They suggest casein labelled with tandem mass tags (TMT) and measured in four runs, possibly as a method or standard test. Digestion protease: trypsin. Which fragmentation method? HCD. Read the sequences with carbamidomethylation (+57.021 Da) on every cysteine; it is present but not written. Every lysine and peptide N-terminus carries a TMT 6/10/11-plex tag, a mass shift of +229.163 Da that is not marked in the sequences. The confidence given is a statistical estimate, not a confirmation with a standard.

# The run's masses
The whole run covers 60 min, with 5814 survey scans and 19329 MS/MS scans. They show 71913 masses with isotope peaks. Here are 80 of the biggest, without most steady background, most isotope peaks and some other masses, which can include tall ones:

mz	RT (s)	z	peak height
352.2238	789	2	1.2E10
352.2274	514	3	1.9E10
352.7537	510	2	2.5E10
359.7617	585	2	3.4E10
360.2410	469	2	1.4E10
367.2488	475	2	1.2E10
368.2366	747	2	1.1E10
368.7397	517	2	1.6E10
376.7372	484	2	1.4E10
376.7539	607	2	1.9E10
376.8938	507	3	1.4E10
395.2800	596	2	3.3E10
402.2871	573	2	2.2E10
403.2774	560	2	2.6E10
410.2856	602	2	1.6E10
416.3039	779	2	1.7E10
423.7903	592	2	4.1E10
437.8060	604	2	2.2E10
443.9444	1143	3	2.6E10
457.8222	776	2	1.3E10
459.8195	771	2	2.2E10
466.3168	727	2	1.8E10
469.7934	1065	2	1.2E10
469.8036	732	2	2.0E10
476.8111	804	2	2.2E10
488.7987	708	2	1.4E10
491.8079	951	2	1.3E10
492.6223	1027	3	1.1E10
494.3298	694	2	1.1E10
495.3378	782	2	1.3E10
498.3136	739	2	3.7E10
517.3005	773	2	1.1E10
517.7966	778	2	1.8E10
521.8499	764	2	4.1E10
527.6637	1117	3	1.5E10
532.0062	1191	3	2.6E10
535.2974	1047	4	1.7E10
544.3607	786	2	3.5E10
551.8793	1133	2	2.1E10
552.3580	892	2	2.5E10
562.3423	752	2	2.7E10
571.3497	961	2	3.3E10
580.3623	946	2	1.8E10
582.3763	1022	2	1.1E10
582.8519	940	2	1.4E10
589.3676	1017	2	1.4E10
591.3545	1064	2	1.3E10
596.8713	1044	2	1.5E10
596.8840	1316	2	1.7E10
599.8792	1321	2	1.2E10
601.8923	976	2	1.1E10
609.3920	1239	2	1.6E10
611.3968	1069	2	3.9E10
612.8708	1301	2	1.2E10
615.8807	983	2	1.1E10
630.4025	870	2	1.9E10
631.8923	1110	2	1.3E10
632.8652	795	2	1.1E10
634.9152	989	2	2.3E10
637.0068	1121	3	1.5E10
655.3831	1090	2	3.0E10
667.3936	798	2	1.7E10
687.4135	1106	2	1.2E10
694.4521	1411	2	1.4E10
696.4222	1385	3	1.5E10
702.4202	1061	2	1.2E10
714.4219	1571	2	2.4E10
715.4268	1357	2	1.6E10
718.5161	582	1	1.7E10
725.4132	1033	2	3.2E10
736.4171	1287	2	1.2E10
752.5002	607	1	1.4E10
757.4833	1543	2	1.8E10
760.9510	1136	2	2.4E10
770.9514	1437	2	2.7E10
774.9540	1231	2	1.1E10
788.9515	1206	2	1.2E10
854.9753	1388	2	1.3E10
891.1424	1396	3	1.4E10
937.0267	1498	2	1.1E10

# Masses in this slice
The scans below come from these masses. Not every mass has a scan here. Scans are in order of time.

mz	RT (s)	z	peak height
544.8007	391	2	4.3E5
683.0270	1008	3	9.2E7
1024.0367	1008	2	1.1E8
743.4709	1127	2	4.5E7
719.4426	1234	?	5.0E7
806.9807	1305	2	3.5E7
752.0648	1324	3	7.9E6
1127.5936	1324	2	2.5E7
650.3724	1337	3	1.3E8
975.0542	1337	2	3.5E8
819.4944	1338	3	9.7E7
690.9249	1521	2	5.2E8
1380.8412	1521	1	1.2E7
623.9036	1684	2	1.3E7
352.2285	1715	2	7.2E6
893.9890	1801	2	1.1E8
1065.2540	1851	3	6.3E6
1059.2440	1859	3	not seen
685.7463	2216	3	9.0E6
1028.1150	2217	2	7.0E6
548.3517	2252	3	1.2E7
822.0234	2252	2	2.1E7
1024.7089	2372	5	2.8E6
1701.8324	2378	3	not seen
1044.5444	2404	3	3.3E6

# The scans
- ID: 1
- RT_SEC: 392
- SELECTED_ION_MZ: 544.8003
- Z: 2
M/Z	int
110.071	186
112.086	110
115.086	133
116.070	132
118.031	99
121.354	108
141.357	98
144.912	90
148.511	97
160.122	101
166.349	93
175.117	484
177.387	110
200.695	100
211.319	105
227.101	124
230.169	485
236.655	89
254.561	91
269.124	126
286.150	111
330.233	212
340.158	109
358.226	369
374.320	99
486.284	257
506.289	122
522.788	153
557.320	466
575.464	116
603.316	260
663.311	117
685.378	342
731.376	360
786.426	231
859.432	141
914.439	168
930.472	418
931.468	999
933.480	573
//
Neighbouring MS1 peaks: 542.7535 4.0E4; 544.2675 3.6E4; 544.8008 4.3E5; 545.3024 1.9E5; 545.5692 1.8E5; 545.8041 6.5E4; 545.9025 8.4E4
Fragment ions: y1 (175.117), y5 (603.316), y6 (731.376), b1 (358.226), b2 (486.284), b3 (557.320), b4 (685.378), b5 (786.426), y2-17 (286.150), a1 (330.233), imm R-17 (112.086), cleaved tag (230.169)
Leading candidate: QQAQTQR, probability 98%

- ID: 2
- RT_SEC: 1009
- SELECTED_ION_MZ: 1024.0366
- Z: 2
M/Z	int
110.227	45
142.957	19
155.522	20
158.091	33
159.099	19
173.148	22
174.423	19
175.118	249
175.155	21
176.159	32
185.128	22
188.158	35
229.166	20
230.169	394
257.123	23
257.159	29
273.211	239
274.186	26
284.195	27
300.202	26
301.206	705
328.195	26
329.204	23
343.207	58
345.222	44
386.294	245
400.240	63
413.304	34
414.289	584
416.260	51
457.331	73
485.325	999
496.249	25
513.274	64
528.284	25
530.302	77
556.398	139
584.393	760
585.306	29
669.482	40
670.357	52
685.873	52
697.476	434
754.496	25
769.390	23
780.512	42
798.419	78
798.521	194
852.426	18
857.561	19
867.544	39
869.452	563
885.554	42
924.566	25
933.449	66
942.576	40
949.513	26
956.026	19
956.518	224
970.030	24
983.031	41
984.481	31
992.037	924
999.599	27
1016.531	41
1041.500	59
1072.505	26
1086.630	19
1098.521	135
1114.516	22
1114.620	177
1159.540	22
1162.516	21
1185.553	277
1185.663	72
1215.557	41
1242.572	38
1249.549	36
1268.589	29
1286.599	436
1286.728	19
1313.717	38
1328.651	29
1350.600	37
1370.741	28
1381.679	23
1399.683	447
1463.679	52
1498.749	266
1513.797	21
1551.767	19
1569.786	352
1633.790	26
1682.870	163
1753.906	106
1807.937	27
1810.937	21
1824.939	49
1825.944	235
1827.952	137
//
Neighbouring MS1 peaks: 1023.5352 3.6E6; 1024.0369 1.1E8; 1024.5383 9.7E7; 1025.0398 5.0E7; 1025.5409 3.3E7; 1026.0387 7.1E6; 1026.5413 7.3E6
Fragment ions: y1 (175.118), y2 (274.186), y3 (345.222), y4 (416.260), y5 (530.302), y9 (933.449), y12 (1162.516), y13 (1249.549), y14 (1350.600), y15 (1463.679), y17 (1633.790), b1 (301.206), b2 (414.289), b3 (485.325), b4 (584.393), b5 (697.476), b6 (798.521), b7 (885.554), b8 (942.576), b9 (999.599), b10 (1114.620), b11 (1185.663), b12 (1313.717), b13 (1370.741), y1-17 (158.091), y2-17 (257.159), y3-17 (328.195), y5-17 (513.274), y7-64 (670.357), y8-64 (798.419), y9-64 (869.452), y10-64 (984.481), y11-64 (1041.500), y12-64 (1098.521), y13-64 (1185.553), y14-64 (1286.599), y15-64 (1399.683), y16-64 (1498.749), y17-64 (1569.786), y18-64 (1682.870), b6-18 (780.512), b7-18 (867.544), b8-18 (924.566), a1 (273.211), a2 (386.294), a3 (457.331), a4 (556.398), a5 (669.482), a7 (857.561), a10 (1086.630), parent-64^2 (992.037), internal IA (185.128), internal AQG (257.123), internal IAV (284.195), cleaved tag (230.169)
Leading candidate: AIAVLTSGGDAQGM[Oxidation]NAAVR, probability 99%

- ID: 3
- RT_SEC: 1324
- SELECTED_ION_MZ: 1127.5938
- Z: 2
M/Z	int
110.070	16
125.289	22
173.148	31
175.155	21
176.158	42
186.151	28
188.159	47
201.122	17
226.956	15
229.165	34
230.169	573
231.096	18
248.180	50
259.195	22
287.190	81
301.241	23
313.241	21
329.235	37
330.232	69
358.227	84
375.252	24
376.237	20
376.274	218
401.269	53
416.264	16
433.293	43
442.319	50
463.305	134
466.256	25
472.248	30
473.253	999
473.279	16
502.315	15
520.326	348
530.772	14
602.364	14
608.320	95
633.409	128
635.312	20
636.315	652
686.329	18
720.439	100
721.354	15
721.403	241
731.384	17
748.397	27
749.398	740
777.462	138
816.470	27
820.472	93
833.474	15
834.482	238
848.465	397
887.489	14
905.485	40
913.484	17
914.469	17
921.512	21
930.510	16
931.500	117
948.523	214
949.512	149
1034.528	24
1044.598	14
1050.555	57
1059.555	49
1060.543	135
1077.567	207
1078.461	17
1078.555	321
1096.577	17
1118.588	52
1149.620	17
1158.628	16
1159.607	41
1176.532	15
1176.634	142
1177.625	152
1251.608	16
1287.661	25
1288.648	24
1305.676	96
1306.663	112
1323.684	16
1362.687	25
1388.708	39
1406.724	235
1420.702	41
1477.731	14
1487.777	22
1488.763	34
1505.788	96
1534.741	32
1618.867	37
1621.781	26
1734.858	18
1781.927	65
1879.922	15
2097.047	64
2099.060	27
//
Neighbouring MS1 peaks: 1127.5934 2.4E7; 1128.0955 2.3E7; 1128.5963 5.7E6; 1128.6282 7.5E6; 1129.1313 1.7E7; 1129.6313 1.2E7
Fragment ions: y1 (376.274), y2 (463.305), y3 (520.326), y4 (633.409), y5 (720.439), y6 (777.462), y7 (834.482), y8 (948.523), y9 (1077.567), y10 (1176.634), y11 (1305.676), y12 (1406.724), y13 (1505.788), y14 (1618.867), y15 (1781.927), b1 (287.190), b2 (358.227), b3 (473.253), b4 (636.315), b5 (749.398), b6 (848.465), b7 (949.512), b8 (1078.555), b9 (1177.625), b10 (1306.663), b11 (1420.702), b12 (1477.731), b13 (1534.741), b14 (1621.781), b15 (1734.858), y3-18 (502.315), y7-18 (816.470), y8-18 (930.510), y9-18 (1059.555), y9-17^2 (530.772), y10-18 (1158.628), y11-18 (1287.661), y12-18 (1388.708), y13-18 (1487.777), y13-17 (1488.763), y16-17 (1879.922), b5-18 (731.384), b7-18 (931.500), b8-18 (1060.543), b9-18 (1159.607), b10-18 (1288.648), a1 (259.195), a2 (330.232), a4 (608.320), a5 (721.403), a6 (820.472), a7 (921.512), a8 (1050.555), a9 (1149.620), parent-18^2 (1118.588), internal VT (201.122), internal TE (231.096), cleaved tag (230.169)
Leading candidate: GADYLVTEVENGGSLGSK, probability 99%

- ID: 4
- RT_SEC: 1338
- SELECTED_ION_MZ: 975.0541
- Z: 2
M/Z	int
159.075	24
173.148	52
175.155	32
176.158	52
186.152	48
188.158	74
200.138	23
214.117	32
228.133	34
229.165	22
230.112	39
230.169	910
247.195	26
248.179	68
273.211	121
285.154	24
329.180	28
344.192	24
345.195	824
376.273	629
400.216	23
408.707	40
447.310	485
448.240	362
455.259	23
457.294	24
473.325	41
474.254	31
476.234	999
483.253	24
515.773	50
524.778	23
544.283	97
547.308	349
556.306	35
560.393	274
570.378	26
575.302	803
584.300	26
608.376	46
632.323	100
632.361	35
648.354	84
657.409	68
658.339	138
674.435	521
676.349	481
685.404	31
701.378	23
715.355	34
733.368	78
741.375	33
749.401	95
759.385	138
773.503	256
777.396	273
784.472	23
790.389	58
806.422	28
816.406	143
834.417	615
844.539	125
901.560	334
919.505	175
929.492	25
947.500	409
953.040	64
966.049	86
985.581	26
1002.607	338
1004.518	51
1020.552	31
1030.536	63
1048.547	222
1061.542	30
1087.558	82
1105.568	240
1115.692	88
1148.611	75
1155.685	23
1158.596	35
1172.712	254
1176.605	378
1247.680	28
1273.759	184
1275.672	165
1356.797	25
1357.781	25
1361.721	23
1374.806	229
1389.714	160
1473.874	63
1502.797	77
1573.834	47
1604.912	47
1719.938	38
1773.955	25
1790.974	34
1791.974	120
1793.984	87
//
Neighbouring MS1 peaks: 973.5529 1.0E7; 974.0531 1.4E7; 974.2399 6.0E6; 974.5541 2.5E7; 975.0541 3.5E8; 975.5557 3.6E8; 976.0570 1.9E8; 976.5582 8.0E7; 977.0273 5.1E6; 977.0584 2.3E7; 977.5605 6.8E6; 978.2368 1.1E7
Fragment ions: y1 (376.273), y2 (447.310), y3 (560.393), y4 (674.435), y5 (773.503), y6 (844.539), y7 (901.560), y8 (1002.607), y9 (1115.692), y10 (1172.712), y11 (1273.759), y12 (1374.806), y13 (1473.874), y14 (1604.912), b1 (345.195), b2 (476.234), b3 (575.302), b4 (676.349), b5 (777.396), b6 (834.417), b7 (947.500), b8 (1048.547), b9 (1105.568), b10 (1176.605), b11 (1275.672), b12 (1389.714), b13 (1502.797), b14 (1573.834), y4-17 (657.409), y8-17 (985.581), y10-17 (1155.685), y12-18 (1356.797), y12-17 (1357.781), b4-18 (658.339), b5-18 (759.385), b6-18 (816.406), b7-18 (929.492), b8-18 (1030.536), b9-18 (1087.558), b10-18 (1158.596), a2 (448.240), a3 (547.308), a4 (648.354), a5 (749.401), a6 (806.422), a7 (919.505), a8 (1020.552), a10 (1148.611), a11 (1247.680), a12 (1361.721), parent-18^2 (966.049), internal TG (159.075), internal NL-28 (200.138), internal VN (214.117), internal NL (228.133), internal TGA (230.112), internal AVN (285.154), internal GLTG (329.180), cleaved tag (230.169)
Leading candidate: DMVTTGLTGAVNLAK, probability 99%

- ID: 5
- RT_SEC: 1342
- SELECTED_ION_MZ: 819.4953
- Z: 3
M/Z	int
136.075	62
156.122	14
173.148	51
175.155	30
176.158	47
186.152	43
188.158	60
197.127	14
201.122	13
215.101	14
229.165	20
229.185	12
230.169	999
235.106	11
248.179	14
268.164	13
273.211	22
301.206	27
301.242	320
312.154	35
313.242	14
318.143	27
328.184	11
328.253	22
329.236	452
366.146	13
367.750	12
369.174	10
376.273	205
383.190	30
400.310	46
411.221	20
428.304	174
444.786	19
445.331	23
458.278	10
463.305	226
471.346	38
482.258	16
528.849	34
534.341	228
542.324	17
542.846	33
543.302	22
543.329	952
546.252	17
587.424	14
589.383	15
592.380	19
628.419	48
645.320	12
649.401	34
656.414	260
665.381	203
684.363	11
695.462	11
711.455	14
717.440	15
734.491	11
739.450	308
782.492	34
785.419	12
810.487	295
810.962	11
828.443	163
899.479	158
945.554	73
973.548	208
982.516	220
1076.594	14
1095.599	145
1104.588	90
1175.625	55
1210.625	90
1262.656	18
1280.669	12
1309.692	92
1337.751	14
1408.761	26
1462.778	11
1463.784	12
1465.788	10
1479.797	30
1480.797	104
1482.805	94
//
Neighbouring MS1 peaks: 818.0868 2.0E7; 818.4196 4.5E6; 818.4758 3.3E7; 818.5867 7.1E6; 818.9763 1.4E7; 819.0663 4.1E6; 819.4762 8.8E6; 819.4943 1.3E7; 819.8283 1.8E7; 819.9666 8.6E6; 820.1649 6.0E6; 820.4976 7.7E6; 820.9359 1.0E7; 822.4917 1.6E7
Fragment ions: y1 (376.273), y3 (589.383), y4 (717.440), b1 (587.424), b2 (734.491), b2^2 (367.750), b4^2 (444.786), b6^2 (542.846), b7^2 (592.380), b8^2 (649.401), cleaved tag (230.169)
Leading candidate: KFPGPVVNLSEIQNVK, probability 90%

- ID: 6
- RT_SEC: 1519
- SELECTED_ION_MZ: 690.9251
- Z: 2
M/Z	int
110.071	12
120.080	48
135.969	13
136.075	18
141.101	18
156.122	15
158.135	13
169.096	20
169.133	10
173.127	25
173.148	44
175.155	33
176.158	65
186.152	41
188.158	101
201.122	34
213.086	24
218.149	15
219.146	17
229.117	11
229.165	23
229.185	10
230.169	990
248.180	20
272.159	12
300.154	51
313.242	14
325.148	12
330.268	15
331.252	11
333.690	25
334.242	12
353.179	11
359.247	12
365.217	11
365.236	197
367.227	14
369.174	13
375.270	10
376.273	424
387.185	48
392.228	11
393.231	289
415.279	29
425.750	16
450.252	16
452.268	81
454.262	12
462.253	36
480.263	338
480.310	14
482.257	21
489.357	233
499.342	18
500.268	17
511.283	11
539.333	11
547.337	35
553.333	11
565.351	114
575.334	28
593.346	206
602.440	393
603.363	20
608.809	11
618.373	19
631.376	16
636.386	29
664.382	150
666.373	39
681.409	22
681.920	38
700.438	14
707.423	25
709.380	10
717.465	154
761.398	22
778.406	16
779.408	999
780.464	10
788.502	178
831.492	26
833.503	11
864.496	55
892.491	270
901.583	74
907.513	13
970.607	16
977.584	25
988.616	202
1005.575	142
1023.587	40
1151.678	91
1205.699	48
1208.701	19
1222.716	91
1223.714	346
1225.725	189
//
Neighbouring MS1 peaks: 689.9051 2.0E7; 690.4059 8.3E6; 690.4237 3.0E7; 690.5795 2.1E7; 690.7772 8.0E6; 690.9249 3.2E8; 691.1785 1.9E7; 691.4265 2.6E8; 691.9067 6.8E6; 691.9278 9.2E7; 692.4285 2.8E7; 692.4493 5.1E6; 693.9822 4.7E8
Fragment ions: y1 (376.273), y2 (489.357), y3 (602.440), y4 (717.465), y5 (788.502), y6 (901.583), y7 (988.616), b1 (393.231), b2 (480.263), b3 (593.346), b4 (664.382), b5 (779.408), b6 (892.491), b7 (1005.575), y1-17 (359.247), y4-17 (700.438), y7-18 (970.607), b2-18 (462.253), b3-18 (575.334), b5-18 (761.398), a1 (365.236), a2 (452.268), a3 (565.351), a4 (636.386), a6 (864.496), a7 (977.584), parent-18^2 (681.920), internal SL-28 (173.127), internal SL (201.122), internal DL (229.117), internal SLA (272.159), internal LAD (300.154), internal SLAD (387.185), imm Y (136.075), cleaved tag (230.169)
Leading candidate: YSLADLLK, probability 99%

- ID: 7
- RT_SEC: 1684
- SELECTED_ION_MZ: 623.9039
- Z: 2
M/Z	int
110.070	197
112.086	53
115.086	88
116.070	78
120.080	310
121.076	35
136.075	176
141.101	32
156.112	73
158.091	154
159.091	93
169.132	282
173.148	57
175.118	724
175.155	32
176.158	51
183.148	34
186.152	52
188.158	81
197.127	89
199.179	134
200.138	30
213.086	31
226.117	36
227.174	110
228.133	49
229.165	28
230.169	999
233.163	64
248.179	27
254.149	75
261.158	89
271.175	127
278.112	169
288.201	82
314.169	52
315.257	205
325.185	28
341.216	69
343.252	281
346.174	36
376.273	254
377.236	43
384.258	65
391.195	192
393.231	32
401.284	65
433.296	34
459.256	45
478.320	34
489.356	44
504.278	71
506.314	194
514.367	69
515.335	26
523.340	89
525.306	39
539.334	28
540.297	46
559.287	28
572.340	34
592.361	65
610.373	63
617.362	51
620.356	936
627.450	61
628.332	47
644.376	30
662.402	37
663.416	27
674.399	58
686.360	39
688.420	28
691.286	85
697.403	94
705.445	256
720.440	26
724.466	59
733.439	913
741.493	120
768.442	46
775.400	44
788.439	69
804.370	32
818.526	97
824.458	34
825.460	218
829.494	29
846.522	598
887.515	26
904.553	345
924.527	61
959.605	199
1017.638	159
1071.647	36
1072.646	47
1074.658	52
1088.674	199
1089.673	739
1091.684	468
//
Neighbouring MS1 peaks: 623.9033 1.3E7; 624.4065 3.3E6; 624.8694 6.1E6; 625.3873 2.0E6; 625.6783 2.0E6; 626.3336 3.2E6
Fragment ions: y1 (175.118), y2 (288.201), y3 (401.284), y4 (514.367), y5 (627.450), y6 (741.493), y7 (904.553), b1 (343.252), b2 (506.314), b3 (620.356), b4 (733.439), b5 (846.522), b6 (959.605), y1-17 (158.091), y2-17 (271.175), y3-17 (384.258), y6-17 (724.466), b5-17 (829.494), a1 (315.257), a2 (478.320), a3 (592.361), a4 (705.445), a5 (818.526), internal LL-28 (199.179), internal NL-28 (200.138), internal LL (227.174), internal NL (228.133), internal YN (278.112), internal NLL (341.216), internal YNL (391.195), internal YNLL (504.278), imm R-17 (112.086), imm Y (136.075), cleaved tag (230.169)
Leading candidate: LYNLLLLR, probability 99%

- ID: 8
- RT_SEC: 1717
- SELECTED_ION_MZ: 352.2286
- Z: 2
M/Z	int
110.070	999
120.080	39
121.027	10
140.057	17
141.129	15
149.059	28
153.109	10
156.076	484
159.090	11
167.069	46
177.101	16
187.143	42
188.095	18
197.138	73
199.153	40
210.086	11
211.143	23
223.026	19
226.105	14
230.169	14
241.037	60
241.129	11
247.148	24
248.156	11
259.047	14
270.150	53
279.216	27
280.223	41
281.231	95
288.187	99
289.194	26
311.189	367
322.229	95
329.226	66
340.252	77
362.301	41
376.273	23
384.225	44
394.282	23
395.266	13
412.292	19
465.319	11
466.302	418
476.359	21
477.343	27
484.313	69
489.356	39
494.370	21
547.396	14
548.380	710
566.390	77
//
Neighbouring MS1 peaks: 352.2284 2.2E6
Fragment ions: none made
Leading candidate: not identified

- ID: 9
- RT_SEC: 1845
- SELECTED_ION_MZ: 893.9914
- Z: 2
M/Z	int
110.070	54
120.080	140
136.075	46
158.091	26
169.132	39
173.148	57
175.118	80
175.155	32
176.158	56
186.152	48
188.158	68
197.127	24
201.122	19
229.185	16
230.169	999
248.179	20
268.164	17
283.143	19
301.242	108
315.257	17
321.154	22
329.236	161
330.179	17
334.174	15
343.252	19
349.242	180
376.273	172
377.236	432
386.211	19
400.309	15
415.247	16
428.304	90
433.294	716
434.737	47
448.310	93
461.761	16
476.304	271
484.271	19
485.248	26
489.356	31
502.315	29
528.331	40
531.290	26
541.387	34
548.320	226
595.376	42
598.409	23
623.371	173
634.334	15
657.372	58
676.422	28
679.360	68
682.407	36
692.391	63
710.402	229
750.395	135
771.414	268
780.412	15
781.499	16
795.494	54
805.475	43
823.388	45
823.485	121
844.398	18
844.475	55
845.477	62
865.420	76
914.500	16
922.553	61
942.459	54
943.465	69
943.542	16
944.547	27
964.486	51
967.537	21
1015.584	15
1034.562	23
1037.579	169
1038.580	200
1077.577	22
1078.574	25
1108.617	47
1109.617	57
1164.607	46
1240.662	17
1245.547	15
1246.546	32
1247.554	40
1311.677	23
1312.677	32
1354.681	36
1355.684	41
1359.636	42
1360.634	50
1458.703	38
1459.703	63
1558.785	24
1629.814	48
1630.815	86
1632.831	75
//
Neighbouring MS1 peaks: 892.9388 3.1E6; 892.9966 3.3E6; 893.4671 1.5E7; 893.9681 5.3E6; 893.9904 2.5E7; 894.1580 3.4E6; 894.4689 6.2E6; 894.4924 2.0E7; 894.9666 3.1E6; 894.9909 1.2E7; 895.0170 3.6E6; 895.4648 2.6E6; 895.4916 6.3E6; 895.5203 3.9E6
Fragment ions: y1 (376.273), y2 (433.294), y4 (692.391), y7 (964.486), y8 (1077.577), b4 (710.402), b5 (823.485), b7 (1038.580), b10 (1354.681), b5-18 (805.475), b8-17 (1078.574), a4 (682.407), imm H (110.070), cleaved tag (230.169), b10 13C (1355.684)
Leading candidate: TLEHLQSGQMGK, probability 60%; or anything else, probability 40%

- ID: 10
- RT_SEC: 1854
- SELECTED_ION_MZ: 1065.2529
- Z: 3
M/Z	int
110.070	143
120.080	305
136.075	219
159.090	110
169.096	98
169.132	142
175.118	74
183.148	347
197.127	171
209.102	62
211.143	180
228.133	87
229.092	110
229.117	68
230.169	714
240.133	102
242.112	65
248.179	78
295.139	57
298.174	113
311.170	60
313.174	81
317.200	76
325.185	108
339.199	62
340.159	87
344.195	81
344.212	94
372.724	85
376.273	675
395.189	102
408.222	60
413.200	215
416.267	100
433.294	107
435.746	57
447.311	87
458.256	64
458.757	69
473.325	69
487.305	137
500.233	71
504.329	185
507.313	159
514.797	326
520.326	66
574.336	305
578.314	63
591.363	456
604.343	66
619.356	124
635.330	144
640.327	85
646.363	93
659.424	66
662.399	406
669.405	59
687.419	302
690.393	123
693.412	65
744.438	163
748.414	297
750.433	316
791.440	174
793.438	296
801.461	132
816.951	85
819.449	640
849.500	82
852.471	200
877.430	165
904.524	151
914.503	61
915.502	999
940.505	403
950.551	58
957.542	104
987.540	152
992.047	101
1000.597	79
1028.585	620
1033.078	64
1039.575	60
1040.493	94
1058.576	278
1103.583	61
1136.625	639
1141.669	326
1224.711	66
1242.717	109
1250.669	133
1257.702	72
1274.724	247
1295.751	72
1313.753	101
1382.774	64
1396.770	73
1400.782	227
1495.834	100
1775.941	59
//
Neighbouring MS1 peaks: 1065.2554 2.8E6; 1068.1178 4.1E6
Fragment ions: y1 (376.273), y2 (447.311), y3 (504.329), y4 (591.363), y5 (662.399), y6 (793.438), y7 (940.505), y8 (1039.575), y9 (1136.625), y10 (1250.669), b1 (317.200), b2 (416.267), b3 (487.305), b4 (574.336), b5 (687.419), b6 (744.438), b7 (801.461), b8 (915.502), b9 (1028.585), b10 (1141.669), b11 (1242.717), b12 (1313.753), b13 (1400.782), b5-18 (669.405), b11-18 (1224.711), b12-18 (1295.751), b13-18 (1382.774), b14-18 (1495.834), a5 (659.424), a9 (1000.597), parent-18^3 (1058.576), internal PV-28 (169.132), internal PV (197.127), internal NI (228.133), internal GGN (229.092), internal DL (229.117), internal NPV (311.170), internal LNP (325.185), internal PVF (344.195), imm F (120.080), cleaved tag (230.169)
Leading candidate: SVASIGGNIITASP[Oxidation]ISDLNPVFMASGAK selected as M+2, probability 90%

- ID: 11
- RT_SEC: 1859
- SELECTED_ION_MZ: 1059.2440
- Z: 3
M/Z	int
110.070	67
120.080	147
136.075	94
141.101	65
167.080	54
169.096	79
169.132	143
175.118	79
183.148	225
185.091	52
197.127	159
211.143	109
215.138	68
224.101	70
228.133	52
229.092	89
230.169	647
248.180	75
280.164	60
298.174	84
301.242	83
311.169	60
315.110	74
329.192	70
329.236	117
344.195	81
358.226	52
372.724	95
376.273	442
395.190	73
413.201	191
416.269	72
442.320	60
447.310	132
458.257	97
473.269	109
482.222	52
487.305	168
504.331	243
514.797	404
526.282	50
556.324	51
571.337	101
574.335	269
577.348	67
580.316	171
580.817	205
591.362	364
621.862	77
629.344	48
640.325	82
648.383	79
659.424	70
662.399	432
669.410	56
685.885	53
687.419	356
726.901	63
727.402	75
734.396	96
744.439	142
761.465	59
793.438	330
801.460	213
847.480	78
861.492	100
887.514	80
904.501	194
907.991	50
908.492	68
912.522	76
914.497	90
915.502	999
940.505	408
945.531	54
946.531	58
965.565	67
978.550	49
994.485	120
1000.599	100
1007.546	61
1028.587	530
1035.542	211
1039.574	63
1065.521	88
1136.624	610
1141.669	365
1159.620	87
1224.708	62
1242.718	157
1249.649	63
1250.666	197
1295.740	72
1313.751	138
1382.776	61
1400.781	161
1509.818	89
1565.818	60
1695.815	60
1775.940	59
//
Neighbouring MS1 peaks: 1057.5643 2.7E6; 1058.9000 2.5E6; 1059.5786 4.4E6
Fragment ions: y1 (376.273), y2 (447.310), y3 (504.331), y4 (591.362), y5 (662.399), y6 (793.438), y7 (940.505), y8 (1039.574), y9 (1136.624), y10 (1250.666), y13 (1565.818), y15 (1775.940), b2 (416.269), b3 (487.305), b4 (574.335), b5 (687.419), b6 (744.439), b7 (801.460), b8 (915.502), b9 (1028.587), b10 (1141.669), b11 (1242.718), b12 (1313.751), b13 (1400.781), b4-18 (556.324), b5-18 (669.410), b11-18 (1224.708), b12-18 (1295.740), b13-18 (1382.776), a5 (659.424), a8 (887.514), internal SP-18 (167.080), internal PV-28 (169.132), internal PI-28 (183.148), internal SP (185.091), internal PV (197.127), internal PI (211.143), internal IT (215.138), internal NI (228.133), internal GGN (229.092), internal SPI-18 (280.164), internal SPI (298.174), internal NPV (311.169), internal PVF (344.195), internal PISD (413.201), internal PISDL (526.282), internal PISDLN (640.325), imm F (120.080), cleaved tag (230.169)
Leading candidate: SVASIGGNIITASPISDLNPVFMASGAK, probability 99%

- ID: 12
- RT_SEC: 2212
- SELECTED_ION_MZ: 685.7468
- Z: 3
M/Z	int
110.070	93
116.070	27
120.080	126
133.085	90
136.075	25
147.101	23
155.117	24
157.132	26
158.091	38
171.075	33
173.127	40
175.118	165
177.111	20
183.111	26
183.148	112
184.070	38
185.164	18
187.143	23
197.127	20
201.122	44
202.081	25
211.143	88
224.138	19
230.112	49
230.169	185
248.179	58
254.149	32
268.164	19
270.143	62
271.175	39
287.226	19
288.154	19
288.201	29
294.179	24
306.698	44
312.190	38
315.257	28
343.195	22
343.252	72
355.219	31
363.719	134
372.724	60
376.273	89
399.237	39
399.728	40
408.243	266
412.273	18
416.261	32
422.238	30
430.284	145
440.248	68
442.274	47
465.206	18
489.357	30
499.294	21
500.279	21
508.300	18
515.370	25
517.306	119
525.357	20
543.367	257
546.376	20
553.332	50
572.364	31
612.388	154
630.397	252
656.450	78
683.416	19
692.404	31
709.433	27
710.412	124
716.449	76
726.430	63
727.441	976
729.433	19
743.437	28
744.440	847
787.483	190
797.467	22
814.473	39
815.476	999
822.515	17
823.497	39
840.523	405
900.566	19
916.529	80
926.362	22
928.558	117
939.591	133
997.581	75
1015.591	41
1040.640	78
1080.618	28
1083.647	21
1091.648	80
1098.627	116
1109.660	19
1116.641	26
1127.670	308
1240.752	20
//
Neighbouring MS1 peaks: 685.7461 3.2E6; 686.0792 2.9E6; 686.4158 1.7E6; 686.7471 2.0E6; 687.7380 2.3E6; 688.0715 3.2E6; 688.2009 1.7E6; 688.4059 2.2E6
Fragment ions: y1 (175.118), y2 (288.201), y3 (416.261), y4 (517.306), y6 (727.441), y7 (840.523), y8 (939.591), y9 (1040.640), y10 (1127.670), y11 (1240.752), b1 (343.252), b2 (430.284), b3 (543.367), b4 (630.397), b5 (744.440), b6 (815.476), b7 (928.558), b8 (1015.591), b9 (1116.641), y1-17 (158.091), y2-17 (271.175), y3-17 (399.237), y4-18 (499.294), y4-17 (500.279), y6-18 (709.433), y6-17 (710.412), y6-18^2 (355.219), y7-18 (822.515), y7-17 (823.497), y10-18 (1109.660), b2-18 (412.273), b3-18 (525.357), b4-18 (612.388), b5-18 (726.430), b6-18 (797.467), b8-18 (997.581), b9-18 (1098.627), a1 (315.257), a3 (515.370), a5 (716.449), a6 (787.483), a7 (900.566), internal SL-28 (173.127), internal SL-18 (183.111), internal LP-28 (183.148), internal SN-18 (184.070), internal SL (201.122), internal SN (202.081), internal LP (211.143), internal TQ (230.112), internal SLS-18 (270.143), internal SLS (288.154), internal PLT-18 (294.179), internal PLT (312.190), internal LTQ (343.195), internal PLTQ (440.248), internal PLTQL (553.332), cleaved tag (230.169)
Leading candidate: LSLSNAISTVLPLTQLR, probability 99%

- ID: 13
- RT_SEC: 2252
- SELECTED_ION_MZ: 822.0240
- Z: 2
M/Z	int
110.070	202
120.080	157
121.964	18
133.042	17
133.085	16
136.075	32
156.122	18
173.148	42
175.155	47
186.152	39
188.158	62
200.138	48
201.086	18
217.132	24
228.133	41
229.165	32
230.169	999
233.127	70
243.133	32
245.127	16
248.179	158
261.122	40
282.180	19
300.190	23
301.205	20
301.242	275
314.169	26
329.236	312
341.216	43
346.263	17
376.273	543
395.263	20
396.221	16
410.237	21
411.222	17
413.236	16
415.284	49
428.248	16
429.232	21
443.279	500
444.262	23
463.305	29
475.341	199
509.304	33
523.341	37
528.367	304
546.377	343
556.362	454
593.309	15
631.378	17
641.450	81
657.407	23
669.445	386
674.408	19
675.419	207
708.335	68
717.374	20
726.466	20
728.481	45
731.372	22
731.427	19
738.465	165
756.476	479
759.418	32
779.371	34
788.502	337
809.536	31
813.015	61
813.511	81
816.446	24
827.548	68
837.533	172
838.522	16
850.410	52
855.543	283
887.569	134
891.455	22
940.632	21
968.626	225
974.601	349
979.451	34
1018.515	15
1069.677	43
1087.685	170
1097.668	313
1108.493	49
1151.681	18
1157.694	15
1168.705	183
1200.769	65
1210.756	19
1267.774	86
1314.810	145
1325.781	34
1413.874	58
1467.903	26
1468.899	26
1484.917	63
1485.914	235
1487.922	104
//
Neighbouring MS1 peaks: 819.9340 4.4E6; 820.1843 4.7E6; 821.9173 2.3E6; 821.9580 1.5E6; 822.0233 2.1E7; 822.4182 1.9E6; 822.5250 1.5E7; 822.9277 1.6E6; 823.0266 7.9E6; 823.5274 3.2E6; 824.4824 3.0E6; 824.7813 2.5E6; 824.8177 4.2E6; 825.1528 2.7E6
Fragment ions: y1 (376.273), y2 (475.341), y3 (546.377), y4 (675.419), y5 (788.502), y6 (887.569), y7 (974.601), y8 (1087.685), y9 (1200.769), y10 (1314.810), b1 (329.236), b2 (443.279), b3 (556.362), b4 (669.445), b5 (756.476), b6 (855.543), b7 (968.626), b8 (1097.668), b9 (1168.705), b10 (1267.774), y4-18 (657.407), y8-18 (1069.677), b5-18 (738.465), b6-18 (837.533), b6-17 (838.522), b9-17 (1151.681), a1 (301.242), a2 (415.284), a3 (528.367), a4 (641.450), a5 (728.481), a6 (827.548), a7 (940.632), parent-18^2 (813.015), parent-17^2 (813.511), internal NL-28 (200.138), internal EA (201.086), internal NL (228.133), internal LE (243.133), internal LSV-18 (282.180), internal LSV (300.190), internal LEA (314.169), internal NLL (341.216), internal VLEA (413.236), internal NLLS (428.248), internal SVLE (429.232), cleaved tag (230.169)
Leading candidate: VNLLSVLEAVK, probability 99%

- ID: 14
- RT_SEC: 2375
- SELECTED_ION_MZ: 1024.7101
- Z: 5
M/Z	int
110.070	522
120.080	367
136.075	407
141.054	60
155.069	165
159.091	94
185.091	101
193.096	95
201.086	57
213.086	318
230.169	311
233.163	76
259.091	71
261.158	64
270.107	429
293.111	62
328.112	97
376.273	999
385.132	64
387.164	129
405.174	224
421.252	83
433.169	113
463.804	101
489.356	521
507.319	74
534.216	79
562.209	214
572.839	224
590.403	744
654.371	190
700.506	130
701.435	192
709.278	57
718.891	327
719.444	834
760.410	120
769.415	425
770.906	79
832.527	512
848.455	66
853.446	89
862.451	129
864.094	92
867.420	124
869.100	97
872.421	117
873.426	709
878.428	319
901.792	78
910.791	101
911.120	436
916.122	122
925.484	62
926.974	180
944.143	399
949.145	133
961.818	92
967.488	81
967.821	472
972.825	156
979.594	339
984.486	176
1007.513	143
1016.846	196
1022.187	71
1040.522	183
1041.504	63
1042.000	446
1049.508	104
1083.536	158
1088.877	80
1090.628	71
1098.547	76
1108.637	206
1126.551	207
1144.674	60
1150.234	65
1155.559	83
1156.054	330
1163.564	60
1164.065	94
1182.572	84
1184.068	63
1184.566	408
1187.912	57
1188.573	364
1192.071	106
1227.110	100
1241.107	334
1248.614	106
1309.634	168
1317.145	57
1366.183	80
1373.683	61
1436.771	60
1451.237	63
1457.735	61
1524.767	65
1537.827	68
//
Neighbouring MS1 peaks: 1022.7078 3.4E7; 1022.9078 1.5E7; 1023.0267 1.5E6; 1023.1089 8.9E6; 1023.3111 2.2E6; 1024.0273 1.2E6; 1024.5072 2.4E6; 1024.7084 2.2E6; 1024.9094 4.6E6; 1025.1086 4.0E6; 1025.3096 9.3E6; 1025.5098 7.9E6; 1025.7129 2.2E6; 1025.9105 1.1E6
Fragment ions: y1 (376.273), y2 (489.356), y3 (590.403), y4 (719.444), y5 (832.527), y6 (979.594), y7 (1108.637), b2 (700.506), b4^2 (463.804), b5^2 (507.319), b6 (1144.674), b6^2 (572.839), b7^2 (654.371), b8 (1436.771), b8^2 (718.891), b9 (1537.827), b9^2 (769.415), b10^2 (862.451), b11^2 (926.974), b12^2 (984.486), b13^2 (1042.000), b14^2 (1098.547), b15^2 (1156.054), b16^2 (1184.566), b17^2 (1241.107), b18^2 (1309.634), b18^3 (873.426), b19^2 (1366.183), b19^3 (911.120), b20^3 (944.143), b21^2 (1451.237), b21^3 (967.821), b22^2 (1524.767), b22^3 (1016.846), b23^3 (1040.522), b24^3 (1083.536), b25^3 (1126.551), b26^3 (1150.234), b27^3 (1188.573), y4-18 (701.435), y7-18 (1090.628), b9-18^2 (760.410), b10-18^2 (853.446), internal AE (201.086), internal FL-28 (233.163), internal EE (259.091), internal FL (261.158), internal YE (293.111), internal GIHI (421.252), imm H (110.070), imm F (120.080), imm Y (136.075), imm W (159.091), cleaved tag (230.169)
Leading candidate: LKPESMYETWEDDLDGIHIVAFAEEADP[Oxidation]DGYEFLETLK, probability 90%

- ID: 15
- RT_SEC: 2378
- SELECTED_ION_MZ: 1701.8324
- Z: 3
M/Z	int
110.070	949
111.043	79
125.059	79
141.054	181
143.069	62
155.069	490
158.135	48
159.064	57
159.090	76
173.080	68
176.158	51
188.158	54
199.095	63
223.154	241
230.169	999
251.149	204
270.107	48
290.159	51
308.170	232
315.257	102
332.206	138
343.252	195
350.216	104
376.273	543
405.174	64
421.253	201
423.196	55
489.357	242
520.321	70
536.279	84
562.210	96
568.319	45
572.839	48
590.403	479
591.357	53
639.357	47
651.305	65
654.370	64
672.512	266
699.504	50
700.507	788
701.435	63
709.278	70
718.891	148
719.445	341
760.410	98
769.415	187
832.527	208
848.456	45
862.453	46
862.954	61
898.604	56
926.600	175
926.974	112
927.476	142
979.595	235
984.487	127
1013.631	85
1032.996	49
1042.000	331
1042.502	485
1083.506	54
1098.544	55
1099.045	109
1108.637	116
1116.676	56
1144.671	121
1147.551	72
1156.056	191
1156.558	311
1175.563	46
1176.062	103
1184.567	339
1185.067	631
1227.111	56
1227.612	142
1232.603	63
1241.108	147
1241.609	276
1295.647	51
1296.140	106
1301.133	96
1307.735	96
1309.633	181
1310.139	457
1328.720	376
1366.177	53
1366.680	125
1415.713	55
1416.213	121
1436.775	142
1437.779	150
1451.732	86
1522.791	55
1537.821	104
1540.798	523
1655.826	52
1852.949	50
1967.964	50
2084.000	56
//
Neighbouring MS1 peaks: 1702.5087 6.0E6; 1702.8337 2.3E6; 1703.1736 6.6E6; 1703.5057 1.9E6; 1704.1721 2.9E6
Relative to scan 14, this peptide measures about 16.04 Da lighter. Recurring here: that scan's b19^2, y1, y2, y3, y4, y5, y6 and y7.
Fragment ions: y1 (376.273), y2 (489.357), y3 (590.403), y4 (719.445), y5 (832.527), y6 (979.595), y7 (1108.637), y9 (1328.720), y11 (1540.798), y12 (1655.826), b1 (343.252), b2 (700.507), b4 (926.600), b5 (1013.631), b6 (1144.671), b6^2 (572.839), b7 (1307.735), b7^2 (654.370), b8 (1436.775), b8^2 (718.891), b9 (1537.821), b9^2 (769.415), b10^2 (862.453), b11 (1852.949), b11^2 (926.974), b12 (1967.964), b12^2 (984.487), b13^2 (1042.000), b14^2 (1098.544), b15^2 (1156.056), b16^2 (1184.567), b17^2 (1241.108), b18^2 (1309.633), b19^2 (1366.177), b20^2 (1415.713), y4-18 (701.435), y11-18 (1522.791), b9-18^2 (760.410), b13-18^2 (1032.996), b15-17^2 (1147.551), b16-18^2 (1175.563), b16-17^2 (1176.062), b17-17^2 (1232.603), b18-17^2 (1301.133), a1 (315.257), a2 (672.512), a4 (898.604), a6 (1116.676), internal IH-28 (223.154), internal IH (251.149), internal PDG (270.107), internal GIH (308.170), internal HIV (350.216), internal GIHI (421.253), internal DGIH (423.196), internal PDGYE (562.210), internal PDGYEF (709.278), imm H (110.070), imm W (159.090), cleaved tag (230.169), b10^2 13C (862.954), b11^2 13C (927.476), b13^2 13C (1042.502), b14^2 13C (1099.045), b15^2 13C (1156.558), b16^2 13C (1185.067), b17^2 13C (1241.609), b18^2 13C (1310.139), b19^2 13C (1366.680), b20^2 13C (1416.213), b8 13C (1437.779)
Leading candidate: LKPESMYETWEDDLDGIHIVAFAEEADPDGYEFLETLK, probability 99%

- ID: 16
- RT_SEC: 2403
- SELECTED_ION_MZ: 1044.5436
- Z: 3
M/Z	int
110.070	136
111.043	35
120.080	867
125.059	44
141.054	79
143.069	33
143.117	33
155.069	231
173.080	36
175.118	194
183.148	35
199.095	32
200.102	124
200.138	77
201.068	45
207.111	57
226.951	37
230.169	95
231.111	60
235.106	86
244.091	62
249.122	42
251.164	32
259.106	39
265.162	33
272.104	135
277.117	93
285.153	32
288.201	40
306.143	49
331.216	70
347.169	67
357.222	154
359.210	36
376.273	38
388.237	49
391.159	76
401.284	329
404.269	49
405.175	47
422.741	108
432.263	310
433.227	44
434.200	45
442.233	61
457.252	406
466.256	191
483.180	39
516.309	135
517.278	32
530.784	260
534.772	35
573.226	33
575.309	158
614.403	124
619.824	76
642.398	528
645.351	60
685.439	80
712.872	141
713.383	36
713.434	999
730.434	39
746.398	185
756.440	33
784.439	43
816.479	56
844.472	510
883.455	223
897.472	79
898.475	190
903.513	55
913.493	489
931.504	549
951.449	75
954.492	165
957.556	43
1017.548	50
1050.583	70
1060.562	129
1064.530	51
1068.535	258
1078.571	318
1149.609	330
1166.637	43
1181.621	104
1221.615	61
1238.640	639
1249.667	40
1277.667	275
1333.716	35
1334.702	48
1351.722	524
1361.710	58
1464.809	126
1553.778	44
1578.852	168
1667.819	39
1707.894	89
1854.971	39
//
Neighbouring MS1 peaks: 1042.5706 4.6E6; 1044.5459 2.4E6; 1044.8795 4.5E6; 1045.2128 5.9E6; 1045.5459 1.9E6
Fragment ions: y1 (175.118), y2 (288.201), y3 (401.284), y4 (516.309), y5 (645.351), y6 (746.398), y7 (883.455), y7^2 (442.233), y8 (954.492), y9 (1068.535), y9^2 (534.772), y10 (1181.621), y11 (1238.640), y11^2 (619.824), y12 (1351.722), y13 (1464.809), y14 (1578.852), y15 (1707.894), y16 (1854.971), b1 (331.216), b2 (432.263), b4 (642.398), b5 (713.434), b6 (844.472), b7 (931.504), b8 (1078.571), b9 (1149.609), b10 (1277.667), b12 (1553.778), b13 (1667.819), y7-18^2 (433.227), y11-17 (1221.615), y12-18 (1333.716), y12-17 (1334.702), b7-18 (913.493), b8-18 (1060.562), a2 (404.269), a4 (614.403), a5 (685.439), a6 (816.479), a7 (903.513), a8 (1050.583), a10 (1249.667), internal AQ (200.102), internal SF-28 (207.111), internal SF (235.106), internal EN (244.091), internal FE-28 (249.122), internal FE-18 (259.106), internal FE (277.117), internal GIN (285.153), internal SFA (306.143), internal FAQ (347.169), internal FEN (391.159), internal QFE (405.175), internal SFAQ (434.200), internal HTED (483.180), imm H (110.070), imm F (120.080), cleaved tag (230.169)
Leading candidate: TTPIAMSFAQFENILGINAHTEDLLR, probability 99%

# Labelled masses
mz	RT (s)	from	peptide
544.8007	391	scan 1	QQAQTQR
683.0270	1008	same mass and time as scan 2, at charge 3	AIAVLTSGGDAQGM[Oxidation]NAAVR
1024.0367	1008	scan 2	AIAVLTSGGDAQGM[Oxidation]NAAVR
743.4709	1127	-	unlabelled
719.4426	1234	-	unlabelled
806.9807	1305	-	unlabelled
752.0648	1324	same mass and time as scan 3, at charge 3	GADYLVTEVENGGSLGSK
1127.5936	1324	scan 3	GADYLVTEVENGGSLGSK
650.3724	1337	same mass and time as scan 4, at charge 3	DMVTTGLTGAVNLAK
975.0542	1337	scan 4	DMVTTGLTGAVNLAK
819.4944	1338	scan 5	KFPGPVVNLSEIQNVK
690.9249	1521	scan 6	YSLADLLK
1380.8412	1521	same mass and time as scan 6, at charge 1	YSLADLLK
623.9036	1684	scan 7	LYNLLLLR
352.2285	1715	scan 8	unlabelled
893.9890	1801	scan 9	TLEHLQSGQMGK (uncertain)
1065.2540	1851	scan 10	SVASIGGNIITASP[Oxidation]ISDLNPVFMASGAK selected as M+2
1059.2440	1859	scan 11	SVASIGGNIITASPISDLNPVFMASGAK
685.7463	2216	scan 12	LSLSNAISTVLPLTQLR
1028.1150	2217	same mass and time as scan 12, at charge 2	LSLSNAISTVLPLTQLR
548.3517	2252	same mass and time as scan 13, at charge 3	VNLLSVLEAVK
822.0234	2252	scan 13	VNLLSVLEAVK
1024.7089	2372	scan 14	LKPESMYETWEDDLDGIHIVAFAEEADP[Oxidation]DGYEFLETLK
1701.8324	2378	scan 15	LKPESMYETWEDDLDGIHIVAFAEEADPDGYEFLETLK
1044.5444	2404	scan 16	TTPIAMSFAQFENILGINAHTEDLLR